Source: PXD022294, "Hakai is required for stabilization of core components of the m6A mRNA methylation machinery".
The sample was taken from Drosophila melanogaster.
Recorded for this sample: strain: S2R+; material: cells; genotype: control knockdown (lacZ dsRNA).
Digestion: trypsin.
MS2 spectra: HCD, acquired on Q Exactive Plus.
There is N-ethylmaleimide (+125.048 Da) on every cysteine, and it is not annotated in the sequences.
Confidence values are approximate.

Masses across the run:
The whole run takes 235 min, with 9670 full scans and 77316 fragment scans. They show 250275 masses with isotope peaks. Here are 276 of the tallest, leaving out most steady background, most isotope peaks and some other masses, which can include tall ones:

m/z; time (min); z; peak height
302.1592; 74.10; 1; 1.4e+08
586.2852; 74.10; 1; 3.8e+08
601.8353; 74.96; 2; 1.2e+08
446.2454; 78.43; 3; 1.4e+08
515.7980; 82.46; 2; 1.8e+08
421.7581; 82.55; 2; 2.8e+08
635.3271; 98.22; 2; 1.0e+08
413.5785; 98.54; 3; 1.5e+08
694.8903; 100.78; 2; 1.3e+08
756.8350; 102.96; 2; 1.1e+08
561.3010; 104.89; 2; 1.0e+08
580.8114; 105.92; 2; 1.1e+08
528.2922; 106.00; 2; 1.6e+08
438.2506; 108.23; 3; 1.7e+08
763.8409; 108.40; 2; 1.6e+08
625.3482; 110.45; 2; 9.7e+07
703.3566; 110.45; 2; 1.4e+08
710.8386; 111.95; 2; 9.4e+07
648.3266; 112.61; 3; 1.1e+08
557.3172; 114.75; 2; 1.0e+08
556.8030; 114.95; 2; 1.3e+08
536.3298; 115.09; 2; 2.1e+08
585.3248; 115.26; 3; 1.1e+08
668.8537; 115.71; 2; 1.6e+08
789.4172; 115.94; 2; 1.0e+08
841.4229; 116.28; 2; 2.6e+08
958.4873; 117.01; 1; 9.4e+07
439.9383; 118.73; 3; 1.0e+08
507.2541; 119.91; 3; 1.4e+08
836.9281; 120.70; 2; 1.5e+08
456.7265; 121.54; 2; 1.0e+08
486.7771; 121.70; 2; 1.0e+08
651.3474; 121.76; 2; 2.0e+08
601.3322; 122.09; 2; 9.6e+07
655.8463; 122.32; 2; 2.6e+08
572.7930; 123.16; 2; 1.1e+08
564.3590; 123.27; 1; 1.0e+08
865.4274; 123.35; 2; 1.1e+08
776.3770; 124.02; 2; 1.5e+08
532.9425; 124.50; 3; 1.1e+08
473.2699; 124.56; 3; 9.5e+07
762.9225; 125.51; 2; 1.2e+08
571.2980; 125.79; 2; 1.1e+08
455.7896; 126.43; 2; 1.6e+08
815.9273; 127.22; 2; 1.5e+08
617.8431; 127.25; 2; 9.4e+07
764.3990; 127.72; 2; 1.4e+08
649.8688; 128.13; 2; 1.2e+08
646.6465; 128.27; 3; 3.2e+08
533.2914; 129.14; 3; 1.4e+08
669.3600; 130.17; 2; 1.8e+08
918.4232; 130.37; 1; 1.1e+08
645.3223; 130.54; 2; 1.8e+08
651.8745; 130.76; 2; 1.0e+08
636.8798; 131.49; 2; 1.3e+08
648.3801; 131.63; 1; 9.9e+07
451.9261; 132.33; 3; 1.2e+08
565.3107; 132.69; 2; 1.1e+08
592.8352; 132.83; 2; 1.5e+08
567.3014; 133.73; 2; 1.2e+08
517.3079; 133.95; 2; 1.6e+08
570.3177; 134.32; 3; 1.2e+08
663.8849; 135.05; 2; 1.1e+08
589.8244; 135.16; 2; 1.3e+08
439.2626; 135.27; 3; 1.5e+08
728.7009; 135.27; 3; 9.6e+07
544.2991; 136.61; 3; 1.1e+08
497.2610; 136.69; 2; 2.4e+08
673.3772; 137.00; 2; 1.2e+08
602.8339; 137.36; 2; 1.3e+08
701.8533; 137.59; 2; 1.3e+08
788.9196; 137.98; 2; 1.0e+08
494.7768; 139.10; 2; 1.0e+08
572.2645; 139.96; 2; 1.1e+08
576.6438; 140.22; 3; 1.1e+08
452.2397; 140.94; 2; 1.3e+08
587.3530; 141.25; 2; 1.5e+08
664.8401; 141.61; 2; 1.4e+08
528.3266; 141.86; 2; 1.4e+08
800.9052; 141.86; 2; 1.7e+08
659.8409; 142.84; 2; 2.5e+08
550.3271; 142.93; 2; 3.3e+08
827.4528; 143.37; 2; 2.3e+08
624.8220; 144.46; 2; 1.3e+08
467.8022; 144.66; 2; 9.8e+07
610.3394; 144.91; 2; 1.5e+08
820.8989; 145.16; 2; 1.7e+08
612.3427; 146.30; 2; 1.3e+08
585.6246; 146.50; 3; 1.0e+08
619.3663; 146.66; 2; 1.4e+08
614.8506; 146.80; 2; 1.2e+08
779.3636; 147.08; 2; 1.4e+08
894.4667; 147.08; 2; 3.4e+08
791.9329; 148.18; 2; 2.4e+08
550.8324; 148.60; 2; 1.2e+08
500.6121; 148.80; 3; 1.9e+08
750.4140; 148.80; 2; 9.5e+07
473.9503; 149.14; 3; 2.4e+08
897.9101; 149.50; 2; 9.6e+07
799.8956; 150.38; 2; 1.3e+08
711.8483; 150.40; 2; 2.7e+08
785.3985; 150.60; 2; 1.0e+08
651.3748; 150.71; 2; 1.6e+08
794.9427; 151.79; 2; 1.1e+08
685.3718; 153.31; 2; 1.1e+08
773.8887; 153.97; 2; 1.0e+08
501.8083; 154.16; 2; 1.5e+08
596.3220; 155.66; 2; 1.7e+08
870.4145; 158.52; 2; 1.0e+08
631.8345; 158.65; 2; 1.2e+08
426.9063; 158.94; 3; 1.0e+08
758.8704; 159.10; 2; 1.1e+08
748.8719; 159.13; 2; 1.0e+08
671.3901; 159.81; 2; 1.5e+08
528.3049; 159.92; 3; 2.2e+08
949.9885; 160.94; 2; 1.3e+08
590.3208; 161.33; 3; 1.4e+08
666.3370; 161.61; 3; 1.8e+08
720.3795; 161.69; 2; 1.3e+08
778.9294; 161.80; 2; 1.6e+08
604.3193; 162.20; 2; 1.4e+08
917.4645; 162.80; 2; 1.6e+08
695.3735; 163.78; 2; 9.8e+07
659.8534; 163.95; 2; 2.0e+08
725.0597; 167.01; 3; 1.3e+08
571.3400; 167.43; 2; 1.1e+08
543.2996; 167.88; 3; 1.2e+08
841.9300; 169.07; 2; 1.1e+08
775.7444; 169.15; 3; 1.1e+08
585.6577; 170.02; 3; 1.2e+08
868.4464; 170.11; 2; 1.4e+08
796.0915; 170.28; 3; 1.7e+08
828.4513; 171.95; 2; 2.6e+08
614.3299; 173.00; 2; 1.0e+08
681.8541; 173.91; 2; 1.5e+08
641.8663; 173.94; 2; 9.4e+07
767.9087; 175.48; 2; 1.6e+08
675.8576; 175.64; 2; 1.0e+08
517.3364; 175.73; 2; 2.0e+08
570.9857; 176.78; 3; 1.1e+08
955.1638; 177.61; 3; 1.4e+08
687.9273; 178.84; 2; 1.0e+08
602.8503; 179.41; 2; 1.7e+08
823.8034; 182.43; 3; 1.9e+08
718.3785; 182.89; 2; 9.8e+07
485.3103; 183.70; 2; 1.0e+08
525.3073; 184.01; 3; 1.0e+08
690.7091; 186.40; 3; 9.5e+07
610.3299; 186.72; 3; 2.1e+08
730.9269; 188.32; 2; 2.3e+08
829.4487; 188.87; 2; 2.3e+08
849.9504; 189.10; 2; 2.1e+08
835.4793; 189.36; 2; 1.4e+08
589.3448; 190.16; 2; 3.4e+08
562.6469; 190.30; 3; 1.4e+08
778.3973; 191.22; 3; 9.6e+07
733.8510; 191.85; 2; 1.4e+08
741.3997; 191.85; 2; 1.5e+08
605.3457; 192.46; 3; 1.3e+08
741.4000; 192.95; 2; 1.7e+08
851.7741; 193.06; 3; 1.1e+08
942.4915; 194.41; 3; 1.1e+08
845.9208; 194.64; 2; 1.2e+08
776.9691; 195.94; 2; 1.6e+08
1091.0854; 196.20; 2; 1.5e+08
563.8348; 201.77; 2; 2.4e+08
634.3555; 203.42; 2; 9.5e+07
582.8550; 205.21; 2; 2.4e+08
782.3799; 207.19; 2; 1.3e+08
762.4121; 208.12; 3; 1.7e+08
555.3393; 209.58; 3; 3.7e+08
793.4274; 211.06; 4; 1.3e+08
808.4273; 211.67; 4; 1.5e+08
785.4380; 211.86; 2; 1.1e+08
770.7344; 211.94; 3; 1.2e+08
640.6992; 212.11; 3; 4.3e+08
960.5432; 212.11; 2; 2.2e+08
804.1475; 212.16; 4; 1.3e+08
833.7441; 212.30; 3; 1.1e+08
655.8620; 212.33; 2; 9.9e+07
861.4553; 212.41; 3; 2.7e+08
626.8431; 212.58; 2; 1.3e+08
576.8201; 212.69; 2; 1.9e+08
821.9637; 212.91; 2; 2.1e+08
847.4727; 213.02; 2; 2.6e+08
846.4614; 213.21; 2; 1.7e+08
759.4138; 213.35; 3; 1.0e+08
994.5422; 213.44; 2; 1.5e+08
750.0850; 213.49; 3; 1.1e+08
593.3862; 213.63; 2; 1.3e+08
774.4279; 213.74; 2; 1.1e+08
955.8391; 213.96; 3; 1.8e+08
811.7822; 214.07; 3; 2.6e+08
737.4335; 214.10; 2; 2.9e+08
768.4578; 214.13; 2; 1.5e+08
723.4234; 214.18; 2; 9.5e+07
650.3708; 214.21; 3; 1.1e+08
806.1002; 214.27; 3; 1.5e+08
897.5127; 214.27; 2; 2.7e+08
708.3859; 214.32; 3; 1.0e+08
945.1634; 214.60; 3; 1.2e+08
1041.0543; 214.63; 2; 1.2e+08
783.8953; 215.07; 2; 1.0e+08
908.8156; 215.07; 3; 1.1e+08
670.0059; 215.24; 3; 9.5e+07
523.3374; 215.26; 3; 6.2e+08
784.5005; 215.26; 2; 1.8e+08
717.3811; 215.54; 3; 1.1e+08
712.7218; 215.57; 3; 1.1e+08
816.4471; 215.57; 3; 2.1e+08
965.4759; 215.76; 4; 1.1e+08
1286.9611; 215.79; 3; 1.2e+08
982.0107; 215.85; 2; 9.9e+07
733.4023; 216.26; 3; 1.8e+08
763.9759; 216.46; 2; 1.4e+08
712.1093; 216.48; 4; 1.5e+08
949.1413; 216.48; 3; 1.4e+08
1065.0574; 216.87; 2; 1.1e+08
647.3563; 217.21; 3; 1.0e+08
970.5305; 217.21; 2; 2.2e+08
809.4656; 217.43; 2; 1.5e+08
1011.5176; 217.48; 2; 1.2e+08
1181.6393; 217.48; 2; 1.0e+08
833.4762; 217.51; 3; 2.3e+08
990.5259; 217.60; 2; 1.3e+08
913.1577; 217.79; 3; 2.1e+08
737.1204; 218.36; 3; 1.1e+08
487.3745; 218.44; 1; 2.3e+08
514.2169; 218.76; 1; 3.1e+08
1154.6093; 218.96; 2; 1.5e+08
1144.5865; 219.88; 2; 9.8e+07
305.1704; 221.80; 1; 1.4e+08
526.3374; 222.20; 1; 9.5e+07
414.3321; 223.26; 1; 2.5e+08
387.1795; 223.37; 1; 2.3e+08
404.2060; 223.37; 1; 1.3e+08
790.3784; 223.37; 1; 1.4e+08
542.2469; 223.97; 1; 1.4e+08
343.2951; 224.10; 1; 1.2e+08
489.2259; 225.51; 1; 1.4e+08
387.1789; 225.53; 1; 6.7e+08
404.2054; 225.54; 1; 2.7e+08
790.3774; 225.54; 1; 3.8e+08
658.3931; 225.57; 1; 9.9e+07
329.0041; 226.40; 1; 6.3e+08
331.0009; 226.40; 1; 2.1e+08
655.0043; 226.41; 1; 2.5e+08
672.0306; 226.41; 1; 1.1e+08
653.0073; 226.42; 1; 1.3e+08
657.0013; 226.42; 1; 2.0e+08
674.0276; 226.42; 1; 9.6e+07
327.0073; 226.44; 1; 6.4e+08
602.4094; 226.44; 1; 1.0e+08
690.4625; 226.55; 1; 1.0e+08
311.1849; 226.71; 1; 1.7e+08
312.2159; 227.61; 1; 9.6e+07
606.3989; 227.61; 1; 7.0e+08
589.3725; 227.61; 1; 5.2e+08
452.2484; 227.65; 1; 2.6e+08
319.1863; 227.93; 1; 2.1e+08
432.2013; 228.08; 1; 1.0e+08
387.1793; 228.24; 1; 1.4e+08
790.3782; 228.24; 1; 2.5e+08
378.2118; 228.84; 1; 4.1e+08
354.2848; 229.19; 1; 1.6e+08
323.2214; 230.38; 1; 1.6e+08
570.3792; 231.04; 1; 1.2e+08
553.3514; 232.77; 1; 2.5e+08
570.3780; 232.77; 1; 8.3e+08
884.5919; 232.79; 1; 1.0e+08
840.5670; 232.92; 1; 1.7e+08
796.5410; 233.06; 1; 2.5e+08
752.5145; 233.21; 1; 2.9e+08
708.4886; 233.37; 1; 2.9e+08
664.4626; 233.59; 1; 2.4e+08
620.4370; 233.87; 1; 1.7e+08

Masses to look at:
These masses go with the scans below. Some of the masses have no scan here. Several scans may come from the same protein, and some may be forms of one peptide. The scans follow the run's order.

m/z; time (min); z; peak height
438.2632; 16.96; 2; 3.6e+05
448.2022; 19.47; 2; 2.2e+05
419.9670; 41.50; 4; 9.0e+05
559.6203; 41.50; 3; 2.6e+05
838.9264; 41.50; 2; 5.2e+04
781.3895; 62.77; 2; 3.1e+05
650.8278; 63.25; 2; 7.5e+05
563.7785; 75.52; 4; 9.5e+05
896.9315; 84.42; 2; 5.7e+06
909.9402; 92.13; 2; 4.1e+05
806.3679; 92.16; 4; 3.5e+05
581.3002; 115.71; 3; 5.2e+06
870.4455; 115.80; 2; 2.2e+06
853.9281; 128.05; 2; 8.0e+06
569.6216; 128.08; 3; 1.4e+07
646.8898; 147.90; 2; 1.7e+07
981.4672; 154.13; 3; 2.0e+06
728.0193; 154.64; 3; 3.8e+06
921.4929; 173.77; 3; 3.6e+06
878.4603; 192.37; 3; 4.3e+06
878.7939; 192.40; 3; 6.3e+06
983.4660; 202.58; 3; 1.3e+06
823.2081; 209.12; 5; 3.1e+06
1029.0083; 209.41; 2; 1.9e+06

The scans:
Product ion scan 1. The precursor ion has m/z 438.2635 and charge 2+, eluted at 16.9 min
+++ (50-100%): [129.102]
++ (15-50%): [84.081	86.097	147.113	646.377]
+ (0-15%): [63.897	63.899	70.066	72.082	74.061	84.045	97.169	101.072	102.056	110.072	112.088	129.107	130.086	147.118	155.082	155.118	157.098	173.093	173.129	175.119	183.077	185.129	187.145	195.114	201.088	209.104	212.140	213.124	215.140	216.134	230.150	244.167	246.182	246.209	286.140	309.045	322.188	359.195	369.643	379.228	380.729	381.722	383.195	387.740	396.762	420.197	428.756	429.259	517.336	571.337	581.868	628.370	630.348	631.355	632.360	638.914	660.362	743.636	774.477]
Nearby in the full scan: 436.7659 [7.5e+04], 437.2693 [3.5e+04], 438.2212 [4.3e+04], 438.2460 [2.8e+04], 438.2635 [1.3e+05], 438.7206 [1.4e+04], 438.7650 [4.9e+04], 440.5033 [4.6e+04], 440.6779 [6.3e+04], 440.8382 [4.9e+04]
Proposed peptide: TKEGTLVK
Probability correct: 98%
Protein: Splicing factor 3B subunit 1 (Sf3b1, Q9VPR5)
Peak assignments:
  147.113 y1 +K
  246.182 y2 +V
  517.336 y5 +GTL
  646.377 y6 +E
  774.477 y7 +K
  387.740 y7^2
  230.150 b2 +TK
  359.195 b3 +E
  630.348 b6 +GTL
  129.102 y1-H2O
  130.086 y1-NH3
  628.370 y6-H2O
  379.228 y7-NH3^2
  212.140 b2-H2O
  213.124 b2-NH3
  74.061 a1
  429.259 parent-H2O^2
  72.082 immonium V
  84.045 immonium E-H2O
  84.081 immonium K-NH3
  86.097 immonium L/I
  102.056 immonium E

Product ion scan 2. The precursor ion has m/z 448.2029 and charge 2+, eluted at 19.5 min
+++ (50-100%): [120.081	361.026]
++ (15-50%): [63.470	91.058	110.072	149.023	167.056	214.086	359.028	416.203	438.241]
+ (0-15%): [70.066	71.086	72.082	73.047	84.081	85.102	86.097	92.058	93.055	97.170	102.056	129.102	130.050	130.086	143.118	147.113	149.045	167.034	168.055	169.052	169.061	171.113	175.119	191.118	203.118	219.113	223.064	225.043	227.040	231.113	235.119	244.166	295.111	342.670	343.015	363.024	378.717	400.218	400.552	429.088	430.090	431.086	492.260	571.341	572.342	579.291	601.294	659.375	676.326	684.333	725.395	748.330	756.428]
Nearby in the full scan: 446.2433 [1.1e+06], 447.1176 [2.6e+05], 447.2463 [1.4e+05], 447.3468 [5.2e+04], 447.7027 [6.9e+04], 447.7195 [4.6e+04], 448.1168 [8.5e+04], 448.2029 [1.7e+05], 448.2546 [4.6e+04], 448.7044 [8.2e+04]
Proposed peptide: FM(+15.99)DNQPK
Probability correct: 98%
Protein: Splicing factor 3B subunit 1 (Sf3b1, Q9VPR5)
Peak assignments:
  147.113 y1 +K
  244.166 y2 +P
  601.294 y5 +DNQ
  748.330 y6 +M(+15.99)
  295.111 b2 +FM(+15.99)
  129.102 y1-H2O
  130.086 y1-NH3
  684.333 y6-CH4SO
  231.113 b2-CH4SO
  416.203 parent-CH4SO^2
  70.066 immonium P
  84.081 immonium K-NH3
  120.081 immonium F

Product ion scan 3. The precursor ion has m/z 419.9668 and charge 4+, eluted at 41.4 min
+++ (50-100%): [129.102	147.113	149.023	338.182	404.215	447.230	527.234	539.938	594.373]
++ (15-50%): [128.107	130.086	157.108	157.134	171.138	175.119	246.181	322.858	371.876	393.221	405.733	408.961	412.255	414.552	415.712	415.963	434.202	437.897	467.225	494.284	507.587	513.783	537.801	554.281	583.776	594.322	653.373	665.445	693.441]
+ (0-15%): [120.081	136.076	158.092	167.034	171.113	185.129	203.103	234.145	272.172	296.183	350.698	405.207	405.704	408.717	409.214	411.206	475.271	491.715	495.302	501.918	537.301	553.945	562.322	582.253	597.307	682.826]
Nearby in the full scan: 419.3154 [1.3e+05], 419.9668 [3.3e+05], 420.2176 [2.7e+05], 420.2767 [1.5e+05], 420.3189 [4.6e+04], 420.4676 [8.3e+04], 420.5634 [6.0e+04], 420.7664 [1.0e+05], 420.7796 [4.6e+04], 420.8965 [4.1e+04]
Proposed peptide: RRPTIADREDEYR
Probability correct: 99%
Protein: Splicing factor 3B subunit 1 (Sf3b1, Q9VPR5)
Peak assignments:
  175.119 y1 +R
  338.182 y2 +Y
  467.225 y3 +E
  582.253 y4 +D
  434.202 y6^2 +RE
  491.715 y7^2 +D
  527.234 y8^2 +A
  583.776 y9^2 +I
  682.826 y11^2 +PT
  507.587 y12^3 +R
  157.108 b2^2 +RR
  405.733 b7^2
  322.858 b8^3 +R
  404.215 b10^3 +ED
  447.230 b11^3 +E
  158.092 y1-NH3
  296.183 b2-NH3
  494.284 b4-NH3
  475.271 b8-NH3^2
  597.307 b10-NH3^2
  415.712 parent-NH3^4
  157.134 int IA-CO
  185.129 int IA
  136.076 immonium Y
  415.963 parent-NH3^4 iso1

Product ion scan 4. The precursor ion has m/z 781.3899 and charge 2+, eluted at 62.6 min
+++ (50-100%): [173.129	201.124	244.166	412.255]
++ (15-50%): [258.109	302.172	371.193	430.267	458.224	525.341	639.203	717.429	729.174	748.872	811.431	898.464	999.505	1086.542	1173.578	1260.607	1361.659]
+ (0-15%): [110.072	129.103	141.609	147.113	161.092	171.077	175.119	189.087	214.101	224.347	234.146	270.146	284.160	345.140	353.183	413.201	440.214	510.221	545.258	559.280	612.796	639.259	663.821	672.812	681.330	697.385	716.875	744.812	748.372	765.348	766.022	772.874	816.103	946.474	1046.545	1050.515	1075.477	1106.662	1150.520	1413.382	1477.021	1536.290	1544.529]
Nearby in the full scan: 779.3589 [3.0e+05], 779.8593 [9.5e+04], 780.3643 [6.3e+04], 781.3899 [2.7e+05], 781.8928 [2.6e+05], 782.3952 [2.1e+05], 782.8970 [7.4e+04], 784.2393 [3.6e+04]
Proposed peptide: TVTSSSTSNGDLPAPK
Probability correct: 99%
Protein: Splicing factor 3B subunit 1 (Sf3b1, Q9VPR5)
Peak assignments:
  147.113 y1 +K
  244.166 y2 +P
  412.255 y4 +PA
  525.341 y5 +L
  697.385 y7 +GD
  811.431 y8 +N
  898.464 y9 +S
  999.505 y10 +T
  1086.542 y11 +S
  1173.578 y12 +S
  1260.607 y13 +S
  1361.659 y14 +T
  681.330 y14^2
  201.124 b2 +TV
  302.172 b3 +T
  1150.520 b12
  129.103 y1-H2O
  672.812 y14-NH3^2
  284.160 b3-H2O
  371.193 b4-H2O
  458.224 b5-H2O
  545.258 b6-H2O
  173.129 a2
  772.874 parent-NH3^2
  161.092 int TS-CO
  171.077 int TS-H2O
  189.087 int TS

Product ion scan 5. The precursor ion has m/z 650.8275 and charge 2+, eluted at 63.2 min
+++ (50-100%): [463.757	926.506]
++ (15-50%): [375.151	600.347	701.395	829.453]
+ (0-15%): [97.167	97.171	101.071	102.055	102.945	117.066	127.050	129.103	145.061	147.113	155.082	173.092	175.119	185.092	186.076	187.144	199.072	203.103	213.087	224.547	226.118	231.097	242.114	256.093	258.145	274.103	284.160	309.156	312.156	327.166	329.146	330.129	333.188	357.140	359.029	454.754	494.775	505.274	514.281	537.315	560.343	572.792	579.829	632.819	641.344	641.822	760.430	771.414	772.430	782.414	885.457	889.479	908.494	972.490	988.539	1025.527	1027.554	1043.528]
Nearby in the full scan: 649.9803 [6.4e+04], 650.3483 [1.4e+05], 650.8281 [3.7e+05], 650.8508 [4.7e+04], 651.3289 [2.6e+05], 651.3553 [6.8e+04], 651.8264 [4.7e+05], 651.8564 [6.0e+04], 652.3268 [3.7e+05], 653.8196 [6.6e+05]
Proposed peptide: GSETPGATPGLGTR
Probability correct: 99%
Protein: Splicing factor 3B subunit 1 (Sf3b1, Q9VPR5)
Peak assignments:
  175.119 y1 +R
  333.188 y3 +GT
  600.347 y6 +PGL
  701.395 y7 +T
  772.430 y8 +A
  829.453 y9 +G
  926.506 y10 +P
  463.757 y10^2
  1027.554 y11 +T
  514.281 y11^2
  145.061 b2 +GS
  274.103 b3 +E
  375.151 b4 +T
  908.494 y10-H2O
  454.754 y10-H2O^2
  505.274 y11-H2O^2
  127.050 b2-H2O
  256.093 b3-H2O
  357.140 b4-H2O
  117.066 a2
  641.822 parent-H2O^2
  155.082 int PG
  173.092 int AT
  203.103 int ET-CO
  213.087 int ET-H2O
  226.118 int PGA
  231.097 int ET
  327.166 int TPGA
  102.055 immonium E

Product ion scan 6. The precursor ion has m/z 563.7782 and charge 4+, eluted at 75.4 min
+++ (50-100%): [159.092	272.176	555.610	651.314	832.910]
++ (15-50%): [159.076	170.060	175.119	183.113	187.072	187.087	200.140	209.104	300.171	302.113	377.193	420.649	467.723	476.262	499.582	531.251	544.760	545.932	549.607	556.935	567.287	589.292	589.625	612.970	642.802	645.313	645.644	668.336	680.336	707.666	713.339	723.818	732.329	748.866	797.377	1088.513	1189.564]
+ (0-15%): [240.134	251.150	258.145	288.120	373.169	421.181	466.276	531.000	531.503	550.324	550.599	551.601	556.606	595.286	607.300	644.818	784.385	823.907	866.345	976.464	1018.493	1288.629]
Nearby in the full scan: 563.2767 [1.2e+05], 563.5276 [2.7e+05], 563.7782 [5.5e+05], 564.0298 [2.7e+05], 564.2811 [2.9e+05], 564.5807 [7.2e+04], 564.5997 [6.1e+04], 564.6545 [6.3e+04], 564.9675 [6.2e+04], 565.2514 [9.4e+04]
Proposed peptide: IWDATPAHAVTPGHETPGHEK picked at isotope +1
Probability correct: 99%
Protein: Splicing factor 3B subunit 1 (Sf3b1, Q9VPR5)
Peak assignments:
  567.287 y5
  668.336 y6 +T
  797.377 y7 +E
  467.723 y8^2 +H
  1088.513 y10 +PG
  544.760 y10^2
  1189.564 y11 +T
  595.286 y11^2
  1288.629 y12 +V
  644.818 y12^2
  680.336 y13^2 +A
  748.866 y14^2 +H
  499.582 y14^3
  784.385 y15^2 +A
  832.910 y16^2 +P
  555.610 y16^3
  589.292 y17^3 +T
  612.970 y18^3 +A
  976.464 y19^2 +D
  651.314 y19^3
  713.339 y20^3 +W
  300.171 b2 +IW
  258.145 y2-H2O
  823.907 y16-H2O^2
  272.176 a2
  159.076 int DA-CO
  187.072 int DA
  209.104 int AH
  288.120 int DAT
  302.113 int WD
  377.193 int PAHA
  421.181 int PGHE
  476.262 int PAHAV
  159.092 immonium W
  589.625 y17^3 iso1

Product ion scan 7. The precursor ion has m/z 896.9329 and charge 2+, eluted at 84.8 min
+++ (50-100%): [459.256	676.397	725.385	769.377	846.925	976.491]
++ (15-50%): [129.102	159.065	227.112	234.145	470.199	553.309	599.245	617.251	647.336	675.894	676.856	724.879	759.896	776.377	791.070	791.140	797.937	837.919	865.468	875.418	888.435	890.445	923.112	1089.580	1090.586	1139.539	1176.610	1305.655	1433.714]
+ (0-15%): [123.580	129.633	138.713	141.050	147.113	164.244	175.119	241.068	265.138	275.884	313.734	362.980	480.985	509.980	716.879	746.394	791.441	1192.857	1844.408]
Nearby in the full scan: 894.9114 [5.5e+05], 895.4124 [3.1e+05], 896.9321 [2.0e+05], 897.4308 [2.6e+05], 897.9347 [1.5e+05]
Proposed peptide: TGSGGGAESISIESTPGASK
Probability correct: 99%
Protein: Splicing factor 3B subunit 1 (Sf3b1, Q9VPR5)
Peak assignments:
  147.113 y1 +K
  234.145 y2 +S
  459.256 y5 +PGA
  647.336 y7 +ST
  776.377 y8 +E
  976.491 y10 +SI
  1089.580 y11 +I
  1176.610 y12 +S
  1305.655 y13 +E
  1433.714 y15 +GA
  617.251 b8
  129.102 y1-H2O
  470.199 b7-H2O
  599.245 b8-H2O
  1090.586 y11 iso1

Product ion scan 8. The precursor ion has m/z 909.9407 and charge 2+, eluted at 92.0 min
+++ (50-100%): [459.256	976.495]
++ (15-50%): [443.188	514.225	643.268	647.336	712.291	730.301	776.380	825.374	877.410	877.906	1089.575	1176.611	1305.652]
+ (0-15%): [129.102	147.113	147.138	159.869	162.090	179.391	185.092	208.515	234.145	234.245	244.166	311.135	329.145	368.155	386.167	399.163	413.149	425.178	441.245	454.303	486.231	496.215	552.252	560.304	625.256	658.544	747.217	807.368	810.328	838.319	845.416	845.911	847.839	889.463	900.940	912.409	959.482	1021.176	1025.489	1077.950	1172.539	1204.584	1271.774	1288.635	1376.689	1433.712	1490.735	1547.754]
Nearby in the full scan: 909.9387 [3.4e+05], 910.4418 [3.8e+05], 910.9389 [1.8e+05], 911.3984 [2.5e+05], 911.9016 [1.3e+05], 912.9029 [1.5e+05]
Compared with scan 7, the neutral mass is about 26.02 Da heavier. Shared peaks include that scan's y5, y7, y8, y10, y11, y12, y13 and y15. Moved by the same mass: scan 7's b8 to 643.268.
Proposed peptide: (+26.02)-TGSGGGAESISIESTPGASK
Probability correct: 65%
Also possible: other (confidence 35%)
Protein: Splicing factor 3B subunit 1 (Sf3b1, Q9VPR5), if the peptide is right
Peak assignments:
  147.113 y1 +K
  234.145 y2 +S
  459.256 y5 +PGA
  560.304 y6 +T
  647.336 y7 +S
  776.380 y8 +E
  889.463 y9 +I
  976.495 y10 +S
  1089.575 y11 +I
  1176.611 y12 +S
  1305.652 y13 +E
  1376.689 y14 +A
  1433.712 y15 +G
  1490.735 y16 +G
  1547.754 y17 +G
  185.092 b2 +(+26.02)-TG
  329.145 b4 +SG
  386.167 b5 +G
  443.188 b6 +G
  514.225 b7 +A
  643.268 b8 +E
  730.301 b9 +S
  1172.539 b13
  129.102 y1-H2O
  441.245 y5-H2O
  1288.635 y13-NH3
  311.135 b4-H2O
  368.155 b5-H2O
  425.178 b6-H2O
  496.215 b7-H2O
  625.256 b8-H2O
  712.291 b9-H2O
  825.374 b10-H2O
  912.409 b11-H2O
  1025.489 b12-H2O
  486.231 a7
  900.940 parent-H2O^2

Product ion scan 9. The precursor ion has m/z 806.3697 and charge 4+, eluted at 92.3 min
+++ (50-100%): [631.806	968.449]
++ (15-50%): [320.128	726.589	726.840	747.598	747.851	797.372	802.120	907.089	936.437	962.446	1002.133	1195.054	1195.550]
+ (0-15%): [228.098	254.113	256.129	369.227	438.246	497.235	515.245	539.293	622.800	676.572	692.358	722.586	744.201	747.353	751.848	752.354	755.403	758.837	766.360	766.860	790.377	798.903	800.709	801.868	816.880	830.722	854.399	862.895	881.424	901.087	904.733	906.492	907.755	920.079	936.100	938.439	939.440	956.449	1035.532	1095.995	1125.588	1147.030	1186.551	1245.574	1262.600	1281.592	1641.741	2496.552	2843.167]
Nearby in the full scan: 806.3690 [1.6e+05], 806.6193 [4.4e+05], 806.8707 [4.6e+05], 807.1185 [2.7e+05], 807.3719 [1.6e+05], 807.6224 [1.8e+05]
Proposed peptide: M(+15.99)ATPSSAATPTWEDKTPGDHRWDETPGHK
Probability correct: 99%
Protein: Splicing factor 3B subunit 1 (Sf3b1, Q9VPR5)
Peak assignments:
  438.246 y4
  539.293 y5 +T
  1262.600 y10
  631.806 y10^2
  766.360 y13^2 +PGD
  816.880 y14^2 +T
  938.439 y16^2 +DK
  1095.995 y18^2 +WE
  1195.054 y20^2 +PT
  1245.574 y21^2 +T
  830.722 y21^3
  854.399 y22^3 +A
  907.089 y24^3 +SA
  936.100 y25^3 +S
  968.449 y26^3 +P
  726.589 y26^4
  1002.133 y27^3 +T
  751.848 y27^4
  320.128 b3 +M(+15.99)AT
  622.800 y10-H2O^2
  256.129 b3-CH4SO
  801.868 parent-H2O^4
  802.120 parent-NH3^4
  515.245 int PSSAAT
  726.840 y26^4 iso1
  766.860 y13^2 iso1
  936.437 y25^3 iso1
  1195.550 y20^2 iso1

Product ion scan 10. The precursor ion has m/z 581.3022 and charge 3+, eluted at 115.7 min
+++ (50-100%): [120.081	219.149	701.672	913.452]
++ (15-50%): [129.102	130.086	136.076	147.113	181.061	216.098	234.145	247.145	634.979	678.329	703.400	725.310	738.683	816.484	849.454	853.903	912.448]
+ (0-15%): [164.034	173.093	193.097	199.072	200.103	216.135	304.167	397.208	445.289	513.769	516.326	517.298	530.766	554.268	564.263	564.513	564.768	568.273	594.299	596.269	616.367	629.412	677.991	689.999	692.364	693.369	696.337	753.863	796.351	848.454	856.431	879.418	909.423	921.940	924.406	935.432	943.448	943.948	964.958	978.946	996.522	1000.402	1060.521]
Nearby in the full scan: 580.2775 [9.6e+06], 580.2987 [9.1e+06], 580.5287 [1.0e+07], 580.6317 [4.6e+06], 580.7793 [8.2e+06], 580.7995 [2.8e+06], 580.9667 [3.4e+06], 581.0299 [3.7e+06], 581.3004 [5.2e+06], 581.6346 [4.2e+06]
Proposed peptide: THEDIEAQISVIQEK picked at isotope +2
Probability correct: 99%
Protein: Splicing factor 3B subunit 1 (Sf3b1, Q9VPR5)
Peak assignments:
  147.113 y1 +K
  517.298 y4 +IQE
  616.367 y5 +V
  703.400 y6 +S
  816.484 y7 +I
  596.269 b5
  725.310 b6 +E
  796.351 b7 +A
  924.406 b8 +Q
  129.102 y1-H2O
  130.086 y1-NH3
  568.273 a5

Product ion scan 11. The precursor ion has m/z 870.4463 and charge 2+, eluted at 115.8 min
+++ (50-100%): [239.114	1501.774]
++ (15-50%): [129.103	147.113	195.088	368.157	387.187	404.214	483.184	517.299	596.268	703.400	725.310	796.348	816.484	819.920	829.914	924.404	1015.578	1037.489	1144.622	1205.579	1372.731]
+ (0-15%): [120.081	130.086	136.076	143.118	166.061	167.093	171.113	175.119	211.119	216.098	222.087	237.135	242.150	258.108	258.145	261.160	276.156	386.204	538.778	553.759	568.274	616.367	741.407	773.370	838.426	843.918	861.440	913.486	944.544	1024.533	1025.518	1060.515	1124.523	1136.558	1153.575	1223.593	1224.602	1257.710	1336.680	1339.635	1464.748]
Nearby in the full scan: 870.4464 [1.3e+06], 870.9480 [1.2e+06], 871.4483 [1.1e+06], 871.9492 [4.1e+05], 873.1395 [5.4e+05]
Proposed peptide: THEDIEAQISVIQEK
Probability correct: 99%
Protein: Splicing factor 3B subunit 1 (Sf3b1, Q9VPR5)
Peak assignments:
  147.113 y1 +K
  276.156 y2 +E
  404.214 y3 +Q
  517.299 y4 +I
  616.367 y5 +V
  703.400 y6 +S
  816.484 y7 +I
  944.544 y8 +Q
  1015.578 y9 +A
  1144.622 y10 +E
  1257.710 y11 +I
  1372.731 y12 +D
  1501.774 y13 +E
  819.920 y14^2 +H
  239.114 b2 +TH
  368.157 b3 +E
  483.184 b4 +D
  596.268 b5 +I
  725.310 b6 +E
  796.348 b7 +A
  924.404 b8 +Q
  1037.489 b9 +I
  1124.523 b10 +S
  1223.593 b11 +V
  1336.680 b12 +I
  129.103 y1-H2O
  130.086 y1-NH3
  258.145 y2-H2O
  386.204 y3-H2O
  387.187 y3-NH3
  553.759 b10-H2O^2
  1205.579 b11-H2O
  211.119 a2
  568.274 a5
  861.440 parent-H2O^2
  242.150 int QI
  258.108 int QE

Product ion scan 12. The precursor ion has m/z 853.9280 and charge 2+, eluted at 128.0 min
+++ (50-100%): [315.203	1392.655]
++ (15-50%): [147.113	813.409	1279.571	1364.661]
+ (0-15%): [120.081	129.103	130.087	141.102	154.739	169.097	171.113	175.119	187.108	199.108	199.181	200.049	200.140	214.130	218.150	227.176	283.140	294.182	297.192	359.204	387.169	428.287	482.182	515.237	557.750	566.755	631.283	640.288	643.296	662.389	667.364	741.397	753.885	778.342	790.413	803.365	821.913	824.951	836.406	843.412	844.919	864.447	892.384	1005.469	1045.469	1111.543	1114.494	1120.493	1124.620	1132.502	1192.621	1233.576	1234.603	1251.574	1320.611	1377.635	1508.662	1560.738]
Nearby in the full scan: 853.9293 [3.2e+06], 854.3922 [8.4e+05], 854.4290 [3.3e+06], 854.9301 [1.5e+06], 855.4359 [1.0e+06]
Proposed peptide: GRWDQTVSDSFIPAK
Probability correct: 99%
Protein: Splicing factor 3B subunit 1 (Sf3b1, Q9VPR5)
Peak assignments:
  147.113 y1 +K
  218.150 y2 +A
  315.203 y3 +P
  428.287 y4 +I
  662.389 y6 +SF
  864.447 y8 +SD
  1192.621 y11 +QTV
  214.130 b2 +GR
  515.237 b4 +WD
  643.296 b5 +Q
  843.412 b7 +TV
  1045.469 b9 +SD
  1132.502 b10 +S
  566.755 b10^2
  1279.571 b11 +F
  640.288 b11^2
  1392.655 b12 +I
  1560.738 b14 +PA
  129.103 y1-H2O
  130.087 y1-NH3
  200.140 y2-H2O
  297.192 y3-H2O
  1114.494 b10-H2O
  557.750 b10-H2O^2
  631.283 b11-H2O^2
  1251.574 a11
  1364.661 a12
  844.919 parent-H2O^2
  141.102 int PA-CO
  169.097 int PA
  187.108 int VS
  120.081 immonium F

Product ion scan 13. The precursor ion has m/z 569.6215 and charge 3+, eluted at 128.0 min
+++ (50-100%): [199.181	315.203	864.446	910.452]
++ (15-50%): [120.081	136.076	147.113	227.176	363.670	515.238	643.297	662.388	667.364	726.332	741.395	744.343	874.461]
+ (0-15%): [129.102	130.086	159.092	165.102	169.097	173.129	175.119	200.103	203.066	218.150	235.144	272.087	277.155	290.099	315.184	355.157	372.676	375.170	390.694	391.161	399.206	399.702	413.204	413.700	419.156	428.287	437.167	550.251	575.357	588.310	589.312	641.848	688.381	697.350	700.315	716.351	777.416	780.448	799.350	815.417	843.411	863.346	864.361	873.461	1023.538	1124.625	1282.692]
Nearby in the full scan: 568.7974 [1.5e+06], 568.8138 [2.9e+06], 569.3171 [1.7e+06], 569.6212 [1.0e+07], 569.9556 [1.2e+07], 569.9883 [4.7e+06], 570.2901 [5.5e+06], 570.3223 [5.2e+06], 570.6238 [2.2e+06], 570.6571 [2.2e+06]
Same neutral mass as scan 12, in a different charge state and at about the same time. Shared peaks include scan 12's b5, b7, y1, y2, y3, y4, y6 and y8.
Proposed peptide: GRWDQTVSDSFIPAK
Probability correct: 99%
Protein: Splicing factor 3B subunit 1 (Sf3b1, Q9VPR5)
Peak assignments:
  147.113 y1 +K
  218.150 y2 +A
  315.203 y3 +P
  428.287 y4 +I
  575.357 y5 +F
  662.388 y6 +S
  777.416 y7 +D
  864.446 y8 +S
  515.238 b4
  643.297 b5 +Q
  744.343 b6 +T
  372.676 b6^2
  843.411 b7 +V
  129.102 y1-H2O
  130.086 y1-NH3
  726.332 b6-H2O
  363.670 b6-H2O^2
  413.204 b7-H2O^2
  413.700 b7-NH3^2
  716.351 a6
  815.417 a7
  169.097 int PA
  203.066 int SD
  272.087 int SDS-H2O
  290.099 int SDS
  437.167 int SDSF
  120.081 immonium F
  159.092 immonium W

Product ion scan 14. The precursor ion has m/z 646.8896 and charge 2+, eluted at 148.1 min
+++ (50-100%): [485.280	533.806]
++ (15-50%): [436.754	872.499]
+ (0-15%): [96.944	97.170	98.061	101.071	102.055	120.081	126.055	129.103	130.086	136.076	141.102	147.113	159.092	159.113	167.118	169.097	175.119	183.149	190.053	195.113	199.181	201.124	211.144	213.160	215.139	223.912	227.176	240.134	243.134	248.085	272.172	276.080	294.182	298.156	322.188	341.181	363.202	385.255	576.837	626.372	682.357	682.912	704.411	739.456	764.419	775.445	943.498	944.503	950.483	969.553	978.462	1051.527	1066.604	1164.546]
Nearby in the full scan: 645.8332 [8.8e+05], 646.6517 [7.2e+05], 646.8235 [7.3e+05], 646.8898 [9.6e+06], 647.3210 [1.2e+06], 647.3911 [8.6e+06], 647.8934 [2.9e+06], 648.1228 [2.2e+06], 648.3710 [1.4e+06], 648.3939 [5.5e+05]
Proposed peptide: ILPPPAGYVPLR
Probability correct: 99%
Protein: Splicing factor 3B subunit 1 (Sf3b1, Q9VPR5)
Peak assignments:
  175.119 y1 +R
  385.255 y3 +PL
  704.411 y6 +GYV
  775.445 y7 +A
  872.499 y8 +P
  436.754 y8^2
  969.553 y9 +P
  485.280 y9^2
  1066.604 y10 +P
  533.806 y10^2
  227.176 b2 +IL
  199.181 a2
  141.102 int PA-CO
  167.118 int PP-CO
  169.097 int PA
  183.149 int LP-CO
  195.113 int PP
  211.144 int LP
  363.202 int PPPA
  136.076 immonium Y

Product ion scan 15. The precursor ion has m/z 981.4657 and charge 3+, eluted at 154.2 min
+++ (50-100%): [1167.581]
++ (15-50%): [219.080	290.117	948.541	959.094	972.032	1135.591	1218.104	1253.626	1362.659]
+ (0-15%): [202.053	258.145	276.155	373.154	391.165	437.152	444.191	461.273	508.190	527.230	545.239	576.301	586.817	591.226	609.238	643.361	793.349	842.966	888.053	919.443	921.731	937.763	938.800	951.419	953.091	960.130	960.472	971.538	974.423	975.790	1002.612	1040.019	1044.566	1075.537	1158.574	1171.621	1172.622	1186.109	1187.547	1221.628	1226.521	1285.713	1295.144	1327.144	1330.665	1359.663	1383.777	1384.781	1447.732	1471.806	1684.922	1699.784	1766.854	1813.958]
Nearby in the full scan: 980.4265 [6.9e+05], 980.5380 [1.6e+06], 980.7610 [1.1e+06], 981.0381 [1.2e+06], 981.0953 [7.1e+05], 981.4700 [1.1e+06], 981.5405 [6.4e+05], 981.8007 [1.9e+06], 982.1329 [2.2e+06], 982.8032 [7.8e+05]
Proposed peptide: AMAM(+31.99)ATPSAGALAAM(+15.99)TPEQLQAYRWEK
Probability correct: 25%
Also possible: AM(+31.99)AMATPSAGALAAM(+15.99)TPEQLQAYRWEK (confidence 15%); other (confidence 60%)
Protein: Splicing factor 3B subunit 1 (Sf3b1, Q9VPR5), if the peptide is right
Peak assignments (first sequence):
  276.155 y2 +EK
  1221.628 y9
  1447.732 y11 +PE
  1766.854 y14 +AM(+15.99)T
  919.443 y15^2 +A
  1040.019 y18^2 +GAL
  1075.537 y19^2 +A
  1167.581 y21^2 +PS
  1218.104 y22^2 +T
  1253.626 y23^2 +A
  437.152 b4
  508.190 b5 +A
  609.238 b6 +T
  258.145 y2-H2O
  1158.574 y21-H2O^2
  1186.109 y22-CH4SO^2
  591.226 b6-H2O
  960.130 parent-CH4SO^3
  975.790 parent-NH3^3
  290.117 int AAM(+15.99)
  391.165 int AAM(+15.99)T
  960.472 parent-CH4SO^3 iso1

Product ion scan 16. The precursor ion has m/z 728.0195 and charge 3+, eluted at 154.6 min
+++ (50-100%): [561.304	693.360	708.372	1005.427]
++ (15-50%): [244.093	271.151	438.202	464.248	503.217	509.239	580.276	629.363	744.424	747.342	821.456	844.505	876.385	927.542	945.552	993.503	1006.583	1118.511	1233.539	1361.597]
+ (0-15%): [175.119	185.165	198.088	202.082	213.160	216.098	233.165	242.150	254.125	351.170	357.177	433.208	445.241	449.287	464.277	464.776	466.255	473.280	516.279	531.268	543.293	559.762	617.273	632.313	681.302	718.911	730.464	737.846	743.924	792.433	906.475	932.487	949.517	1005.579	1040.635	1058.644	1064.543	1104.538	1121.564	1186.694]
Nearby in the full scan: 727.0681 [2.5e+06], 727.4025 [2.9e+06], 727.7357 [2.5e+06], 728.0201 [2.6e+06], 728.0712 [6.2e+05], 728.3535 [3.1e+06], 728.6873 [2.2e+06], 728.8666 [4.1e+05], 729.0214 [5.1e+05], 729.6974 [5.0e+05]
Proposed peptide: NRPYTDEELDQIFPPGYK
Probability correct: 99%
Protein: Splicing factor 3B subunit 1 (Sf3b1, Q9VPR5)
Peak assignments:
  464.248 y4
  561.304 y5 +P
  708.372 y6 +F
  821.456 y7 +I
  949.517 y8 +Q
  1064.543 y9 +D
  271.151 b2 +NR
  531.268 b4 +PY
  632.313 b5 +T
  747.342 b6 +D
  876.385 b7 +E
  1005.427 b8 +E
  503.217 b8^2
  1118.511 b9 +L
  559.762 b9^2
  1233.539 b10 +D
  617.273 b10^2
  1361.597 b11 +Q
  681.302 b11^2
  737.846 b12^2 +I
  932.487 y8-NH3
  254.125 b2-NH3
  216.098 int DQ-CO
  242.150 int QI
  244.093 int DQ
  357.177 int LDQ
Likely also present: VIVHPALNTLQSNVLAASM(+15.99)GK, 3+, precursor 727.07. Ions: b2 213.160, y3 351.170, y4 438.202, b4 449.287, y5 509.239, y6 580.276, y7 693.360, b7 730.464, y8 792.433, b8 844.505, y9 906.475, b9 945.552, y10 993.503, y11 1121.564, b11 1186.694

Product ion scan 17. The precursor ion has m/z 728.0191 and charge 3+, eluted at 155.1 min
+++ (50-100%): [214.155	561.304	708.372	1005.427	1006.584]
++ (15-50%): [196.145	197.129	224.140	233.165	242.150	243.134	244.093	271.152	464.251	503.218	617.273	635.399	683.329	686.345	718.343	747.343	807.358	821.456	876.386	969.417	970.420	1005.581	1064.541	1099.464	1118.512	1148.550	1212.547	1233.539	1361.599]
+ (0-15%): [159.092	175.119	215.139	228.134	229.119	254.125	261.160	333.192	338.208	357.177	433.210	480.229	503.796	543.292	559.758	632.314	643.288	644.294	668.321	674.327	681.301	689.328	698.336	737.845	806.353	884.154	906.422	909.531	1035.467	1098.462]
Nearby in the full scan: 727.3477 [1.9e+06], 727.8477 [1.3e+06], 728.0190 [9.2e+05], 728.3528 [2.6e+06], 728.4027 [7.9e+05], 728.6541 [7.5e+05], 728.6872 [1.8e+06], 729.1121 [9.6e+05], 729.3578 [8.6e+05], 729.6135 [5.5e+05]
Same precursor as scan 16 and at about the same time. Recurring here: that scan's b11, b11^2, b12^2, y4, y5, y6, y7 and y9.
Proposed peptide: NRPYTDEELDQIFPPGYK
Probability correct: 99%
Protein: Splicing factor 3B subunit 1 (Sf3b1, Q9VPR5)
Peak assignments:
  464.251 y4
  561.304 y5 +P
  708.372 y6 +F
  821.456 y7 +I
  1064.541 y9 +DQ
  271.152 b2 +NR
  632.314 b5 +PYT
  747.343 b6 +D
  876.386 b7 +E
  1005.427 b8 +E
  503.218 b8^2
  1118.512 b9 +L
  559.758 b9^2
  1233.539 b10 +D
  617.273 b10^2
  1361.599 b11 +Q
  681.301 b11^2
  737.845 b12^2 +I
  254.125 b2-NH3
  357.177 int LDQ
Likely also present: QIIEYYYM(+15.99)WK, 2+, precursor 726.85. Ions: b2 242.150, y2 333.192, y3 480.229, y4 643.288, y5 806.353, y6 969.417, y7 1098.462

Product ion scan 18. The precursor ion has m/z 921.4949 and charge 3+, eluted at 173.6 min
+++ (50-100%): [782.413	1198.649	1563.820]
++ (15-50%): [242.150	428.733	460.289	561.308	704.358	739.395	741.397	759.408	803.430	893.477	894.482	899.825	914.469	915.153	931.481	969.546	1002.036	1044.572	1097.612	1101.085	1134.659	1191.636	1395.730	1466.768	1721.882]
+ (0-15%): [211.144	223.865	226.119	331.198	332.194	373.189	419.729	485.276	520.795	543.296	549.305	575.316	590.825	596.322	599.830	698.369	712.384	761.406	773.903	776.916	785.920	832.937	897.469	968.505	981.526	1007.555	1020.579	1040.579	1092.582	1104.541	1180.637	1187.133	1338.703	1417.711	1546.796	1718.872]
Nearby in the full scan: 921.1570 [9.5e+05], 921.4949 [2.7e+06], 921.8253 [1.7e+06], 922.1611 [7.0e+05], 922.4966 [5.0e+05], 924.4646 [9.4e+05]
Proposed peptide: KLM(+15.99)ATPTPIAGTPAGFFIQVEDKNAK picked at isotope +1
Probability correct: 99%
Protein: Splicing factor 3B subunit 1 (Sf3b1, Q9VPR5)
Peak assignments:
  332.194 y3 +NAK
  460.289 y4 +K
  575.316 y5 +D
  704.358 y6 +E
  803.430 y7 +V
  931.481 y8 +Q
  1044.572 y9 +I
  1191.636 y10 +F
  596.322 y10^2
  1338.703 y11 +F
  1395.730 y12 +G
  698.369 y12^2
  1466.768 y13 +A
  1563.820 y14 +P
  782.413 y14^2
  832.937 y15^2 +T
  1721.882 y16 +G
  1002.036 y19^2 +PIA
  1101.085 y21^2 +PT
  1187.133 y23^2 +AT
  561.308 b5
  759.408 b7 +PT
  428.733 b8^2 +P
  969.546 b9 +I
  485.276 b9^2
  1040.579 b10 +A
  520.795 b10^2
  1097.612 b11 +G
  549.305 b11^2
  1198.649 b12 +T
  599.830 b12^2
  712.384 b15^2 +PAG
  785.920 b16^2 +F
  1546.796 y14-NH3
  773.903 y14-NH3^2
  1092.582 y21-NH3^2
  543.296 b5-H2O
  741.397 b7-H2O
  419.729 b8-H2O^2
  1134.659 b12-CH4SO
  1180.637 b12-H2O
  590.825 b12-H2O^2
  776.916 b16-H2O^2
  899.825 parent-CH4SO^3
  915.153 parent-H2O^3
  211.144 int PI
  226.119 int PAG
  242.150 int IQ
  373.189 int PAGF

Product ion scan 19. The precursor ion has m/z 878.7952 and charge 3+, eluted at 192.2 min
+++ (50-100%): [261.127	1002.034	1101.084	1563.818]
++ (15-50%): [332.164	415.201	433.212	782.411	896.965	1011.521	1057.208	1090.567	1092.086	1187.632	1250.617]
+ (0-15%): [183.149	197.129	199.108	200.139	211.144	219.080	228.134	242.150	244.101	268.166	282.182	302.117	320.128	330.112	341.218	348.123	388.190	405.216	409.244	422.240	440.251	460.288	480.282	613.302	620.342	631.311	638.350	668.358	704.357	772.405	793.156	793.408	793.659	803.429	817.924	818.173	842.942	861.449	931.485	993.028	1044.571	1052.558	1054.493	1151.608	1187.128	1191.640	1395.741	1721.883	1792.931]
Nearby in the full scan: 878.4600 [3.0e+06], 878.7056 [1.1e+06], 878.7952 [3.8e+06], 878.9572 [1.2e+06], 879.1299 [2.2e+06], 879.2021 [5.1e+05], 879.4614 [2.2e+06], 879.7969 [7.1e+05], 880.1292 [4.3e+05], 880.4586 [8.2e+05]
Proposed peptide: LM(+15.99)ATPTPIAGTPAGFFIQVEDKNAK picked at isotope +1
Probability correct: 99%
Protein: Splicing factor 3B subunit 1 (Sf3b1, Q9VPR5)
Peak assignments:
  460.288 y4
  704.357 y6 +ED
  803.429 y7 +V
  931.485 y8 +Q
  1044.571 y9 +I
  1191.640 y10 +F
  1563.818 y14
  782.411 y14^2
  1721.883 y16 +GT
  861.449 y16^2
  1792.931 y17 +A
  896.965 y17^2
  1002.034 y19^2 +PI
  1052.558 y20^2 +T
  1101.084 y21^2 +P
  1187.128 y23^2 +AT
  261.127 b2 +LM(+15.99)
  332.164 b3 +A
  433.212 b4 +T
  631.311 b6 +PT
  200.139 y2-H2O
  993.028 y19-H2O^2
  1092.086 y21-H2O^2
  197.129 b2-CH4SO
  268.166 b3-CH4SO
  415.201 b4-H2O
  613.302 b6-H2O
  405.216 a4
  183.149 int PI-CO
  199.108 int TP
  211.144 int PI
  219.080 int M(+15.99)A
  228.134 int QV
  242.150 int IQ
  282.182 int PIA
  302.117 int M(+15.99)AT-H2O
  320.128 int M(+15.99)AT
  341.218 int IQV
  409.244 int PTPI
  440.251 int PIAGT
  480.282 int PTPIA
  1187.632 y23^2 iso1

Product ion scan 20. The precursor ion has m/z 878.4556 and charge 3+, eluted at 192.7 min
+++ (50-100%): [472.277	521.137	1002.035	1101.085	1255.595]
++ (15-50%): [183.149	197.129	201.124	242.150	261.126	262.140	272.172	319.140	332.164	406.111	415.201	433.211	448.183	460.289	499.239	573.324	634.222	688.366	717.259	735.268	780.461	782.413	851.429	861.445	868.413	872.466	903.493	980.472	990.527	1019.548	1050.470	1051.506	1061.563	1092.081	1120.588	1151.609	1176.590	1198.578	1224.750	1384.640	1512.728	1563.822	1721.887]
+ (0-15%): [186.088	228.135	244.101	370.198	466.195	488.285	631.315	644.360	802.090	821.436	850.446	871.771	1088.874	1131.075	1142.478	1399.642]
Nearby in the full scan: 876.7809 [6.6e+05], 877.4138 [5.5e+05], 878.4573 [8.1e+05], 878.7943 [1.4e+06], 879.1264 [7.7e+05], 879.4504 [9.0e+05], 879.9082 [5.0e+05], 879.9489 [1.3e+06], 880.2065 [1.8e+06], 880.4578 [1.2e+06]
Proposed peptide: LM(+15.99)ATPTPIAGTPAGFFIQVEDKNAK
Probability correct: 90%
Protein: Splicing factor 3B subunit 1 (Sf3b1, Q9VPR5)
Peak assignments:
  460.289 y4
  1563.822 y14
  782.413 y14^2
  1721.887 y16 +GT
  861.445 y16^2
  1002.035 y19^2 +PIA
  1101.085 y21^2 +PT
  261.126 b2 +LM(+15.99)
  332.164 b3 +A
  433.211 b4 +T
  631.315 b6 +PT
  201.124 y2-NH3
  1092.081 y21-H2O^2
  197.129 b2-CH4SO
  415.201 b4-H2O
  872.466 parent-H2O^3
  242.150 int IAG
  488.285 int FIQV

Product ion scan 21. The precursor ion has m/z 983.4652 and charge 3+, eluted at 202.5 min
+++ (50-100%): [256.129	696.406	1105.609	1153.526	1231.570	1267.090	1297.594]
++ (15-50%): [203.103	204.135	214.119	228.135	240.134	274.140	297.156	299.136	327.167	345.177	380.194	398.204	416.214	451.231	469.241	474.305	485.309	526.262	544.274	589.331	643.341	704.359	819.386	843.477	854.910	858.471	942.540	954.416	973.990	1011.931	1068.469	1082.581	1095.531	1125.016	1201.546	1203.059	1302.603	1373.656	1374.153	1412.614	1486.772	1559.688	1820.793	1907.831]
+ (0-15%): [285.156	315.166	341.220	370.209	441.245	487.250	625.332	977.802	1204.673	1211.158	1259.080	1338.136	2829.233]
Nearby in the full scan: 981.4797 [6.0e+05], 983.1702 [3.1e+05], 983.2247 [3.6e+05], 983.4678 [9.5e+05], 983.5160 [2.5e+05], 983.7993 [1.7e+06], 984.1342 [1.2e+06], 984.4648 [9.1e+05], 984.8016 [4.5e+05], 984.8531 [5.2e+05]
Proposed peptide: TTAAAAGVGLLDSGGFFDSDLYDDDAAKGK
Probability correct: 99%
Protein: Splicing factor 3B subunit 1 (Sf3b1, Q9VPR5)
Peak assignments:
  204.135 y2 +GK
  474.305 y5 +AAK
  589.331 y6 +D
  704.359 y7 +D
  819.386 y8 +D
  1095.531 y10 +LY
  1297.594 y12 +SD
  1412.614 y13 +D
  1559.688 y14 +F
  1820.793 y17 +GGF
  1907.831 y18 +S
  954.416 y18^2
  1011.931 y19^2 +D
  1068.469 y20^2 +L
  1125.016 y21^2 +L
  1153.526 y22^2 +G
  1203.059 y23^2 +V
  1231.570 y24^2 +G
  1267.090 y25^2 +A
  1302.603 y26^2 +A
  1338.136 y27^2 +A
  1373.656 y28^2 +A
  203.103 b2 +TT
  274.140 b3 +A
  345.177 b4 +A
  416.214 b5 +A
  487.250 b6 +A
  544.274 b7 +G
  643.341 b8 +V
  256.129 b3-H2O
  327.167 b4-H2O
  398.204 b5-H2O
  469.241 b6-H2O
  526.262 b7-H2O
  625.332 b8-H2O
  214.119 int AAA
  228.135 int AGV
  285.156 int AAAA
  315.166 int TAAA
  1374.153 y28^2 iso1

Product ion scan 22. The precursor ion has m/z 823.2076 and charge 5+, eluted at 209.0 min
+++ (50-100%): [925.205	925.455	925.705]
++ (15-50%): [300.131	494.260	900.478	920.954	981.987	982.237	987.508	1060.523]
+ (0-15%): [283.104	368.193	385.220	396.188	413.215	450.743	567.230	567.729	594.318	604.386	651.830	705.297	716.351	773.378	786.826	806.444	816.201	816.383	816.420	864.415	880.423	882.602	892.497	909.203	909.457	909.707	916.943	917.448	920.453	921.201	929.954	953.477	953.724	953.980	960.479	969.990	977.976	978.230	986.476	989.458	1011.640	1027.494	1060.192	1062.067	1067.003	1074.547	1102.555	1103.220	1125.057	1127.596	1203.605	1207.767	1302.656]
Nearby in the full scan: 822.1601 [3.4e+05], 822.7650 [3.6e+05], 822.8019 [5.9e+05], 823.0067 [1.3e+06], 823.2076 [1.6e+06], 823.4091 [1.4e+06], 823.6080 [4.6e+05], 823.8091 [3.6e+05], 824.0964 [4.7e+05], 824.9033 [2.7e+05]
Proposed peptide: GQNLPFM(+15.99)KPEDAQYFDKLLVDVNEDSLSPEELKER picked at isotope +2
Probability correct: 85%
Also possible: other (confidence 15%)
Protein: Splicing factor 3B subunit 1 (Sf3b1, Q9VPR5)
Peak assignments:
  900.478 y7
  450.743 y7^2
  987.508 y8 +S
  494.260 y8^2
  594.318 y10^2 +SL
  1302.656 y11 +D
  651.830 y11^2
  716.351 y12^2 +E
  773.378 y13^2 +N
  880.423 y15^2 +DV
  929.954 y16^2 +V
  1060.192 y27^3
  300.131 b3 +GQN
  413.215 b4 +L
  920.954 y16-H2O^2
  977.976 y17-NH3^2
  283.104 b3-NH3
  396.188 b4-NH3
  385.220 a4
  1060.523 y27^3 iso1

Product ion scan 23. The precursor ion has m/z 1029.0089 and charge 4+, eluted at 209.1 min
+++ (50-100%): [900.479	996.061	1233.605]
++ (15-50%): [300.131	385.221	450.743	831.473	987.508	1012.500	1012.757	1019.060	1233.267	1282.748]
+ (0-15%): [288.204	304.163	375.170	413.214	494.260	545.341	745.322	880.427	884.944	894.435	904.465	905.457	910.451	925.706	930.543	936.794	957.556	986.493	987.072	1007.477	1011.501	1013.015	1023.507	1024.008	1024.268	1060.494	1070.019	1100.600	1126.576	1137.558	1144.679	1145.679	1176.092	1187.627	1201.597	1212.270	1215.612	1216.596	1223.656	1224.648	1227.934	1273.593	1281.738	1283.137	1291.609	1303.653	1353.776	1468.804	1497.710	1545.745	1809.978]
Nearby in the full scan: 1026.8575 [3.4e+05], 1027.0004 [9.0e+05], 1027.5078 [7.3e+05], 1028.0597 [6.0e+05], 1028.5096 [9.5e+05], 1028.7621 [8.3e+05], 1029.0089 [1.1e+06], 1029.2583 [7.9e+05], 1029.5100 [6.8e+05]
Proposed peptide: GQNLPFM(+15.99)KPEDAQYFDKLLVDVNEDSLSPEELKER picked at isotope +3
Probability correct: 85%
Also possible: other (confidence 15%)
Protein: Splicing factor 3B subunit 1 (Sf3b1, Q9VPR5)
Peak assignments:
  304.163 y2 +ER
  545.341 y4 +LK
  900.479 y7 +PEE
  450.743 y7^2
  987.508 y8 +S
  494.260 y8^2
  1100.600 y9 +L
  1187.627 y10 +S
  1545.745 y13 +NED
  880.427 y15^2 +DV
  986.493 y17^2 +LV
  1233.267 y31^3
  300.131 b3 +GQN
  413.214 b4 +L
  1273.593 b11
  1070.019 b18^2
  1176.092 b20^2 +LV
  1233.605 b21^2 +D
  1283.137 b22^2 +V
  936.794 b24^3 +NE
  1011.501 b9-H2O
  1012.500 b9-NH3
  385.221 a4
  1024.008 parent-NH3^4
  1024.268 parent-NH3^4 iso1

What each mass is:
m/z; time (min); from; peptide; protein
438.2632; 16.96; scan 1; TKEGTLVK; Sf3b1
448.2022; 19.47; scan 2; FM(+15.99)DNQPK; Sf3b1
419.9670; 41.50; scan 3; RRPTIADREDEYR; Sf3b1
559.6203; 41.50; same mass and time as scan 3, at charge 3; RRPTIADREDEYR; Sf3b1
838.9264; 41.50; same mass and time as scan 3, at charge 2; RRPTIADREDEYR; Sf3b1
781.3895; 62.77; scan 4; TVTSSSTSNGDLPAPK; Sf3b1
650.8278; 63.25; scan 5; GSETPGATPGLGTR; Sf3b1
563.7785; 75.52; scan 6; IWDATPAHAVTPGHETPGHEK picked at isotope +1; Sf3b1
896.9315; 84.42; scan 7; TGSGGGAESISIESTPGASK; Sf3b1
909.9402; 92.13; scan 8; (+26.02)-TGSGGGAESISIESTPGASK (uncertain); Sf3b1, if the peptide is right
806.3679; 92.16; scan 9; M(+15.99)ATPSSAATPTWEDKTPGDHRWDETPGHK; Sf3b1
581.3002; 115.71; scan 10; THEDIEAQISVIQEK picked at isotope +2; Sf3b1
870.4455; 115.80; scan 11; THEDIEAQISVIQEK; Sf3b1
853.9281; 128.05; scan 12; GRWDQTVSDSFIPAK; Sf3b1
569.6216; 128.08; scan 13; GRWDQTVSDSFIPAK; Sf3b1
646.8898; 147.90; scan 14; ILPPPAGYVPLR; Sf3b1
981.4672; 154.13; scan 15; AMAM(+31.99)ATPSAGALAAM(+15.99)TPEQLQAYRWEK (only a guess); Sf3b1, if the peptide is right
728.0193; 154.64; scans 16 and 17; NRPYTDEELDQIFPPGYK; Sf3b1
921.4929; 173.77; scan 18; KLM(+15.99)ATPTPIAGTPAGFFIQVEDKNAK picked at isotope +1; Sf3b1
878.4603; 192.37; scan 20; LM(+15.99)ATPTPIAGTPAGFFIQVEDKNAK; Sf3b1
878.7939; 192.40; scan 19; LM(+15.99)ATPTPIAGTPAGFFIQVEDKNAK picked at isotope +1; Sf3b1
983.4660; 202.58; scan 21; TTAAAAGVGLLDSGGFFDSDLYDDDAAKGK; Sf3b1
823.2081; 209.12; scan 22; GQNLPFM(+15.99)KPEDAQYFDKLLVDVNEDSLSPEELKER picked at isotope +2; Sf3b1
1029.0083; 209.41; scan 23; GQNLPFM(+15.99)KPEDAQYFDKLLVDVNEDSLSPEELKER picked at isotope +3; Sf3b1

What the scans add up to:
- Scans 1, 2, 3, 4, 5, 6, 7, 9, 10, 11, 12, 13, 14, 16, 17, 18, 19, 20, 21, 22 and 23: 16 peptides of Splicing factor 3B subunit 1 (Sf3b1, Q9VPR5). These scans cover residues 7-21, 28-57, 116-128, 182-205, 212-290, 322-341, 430-459 and 464-531 of its 1340 residues. Scans 8 and 15 may belong here too.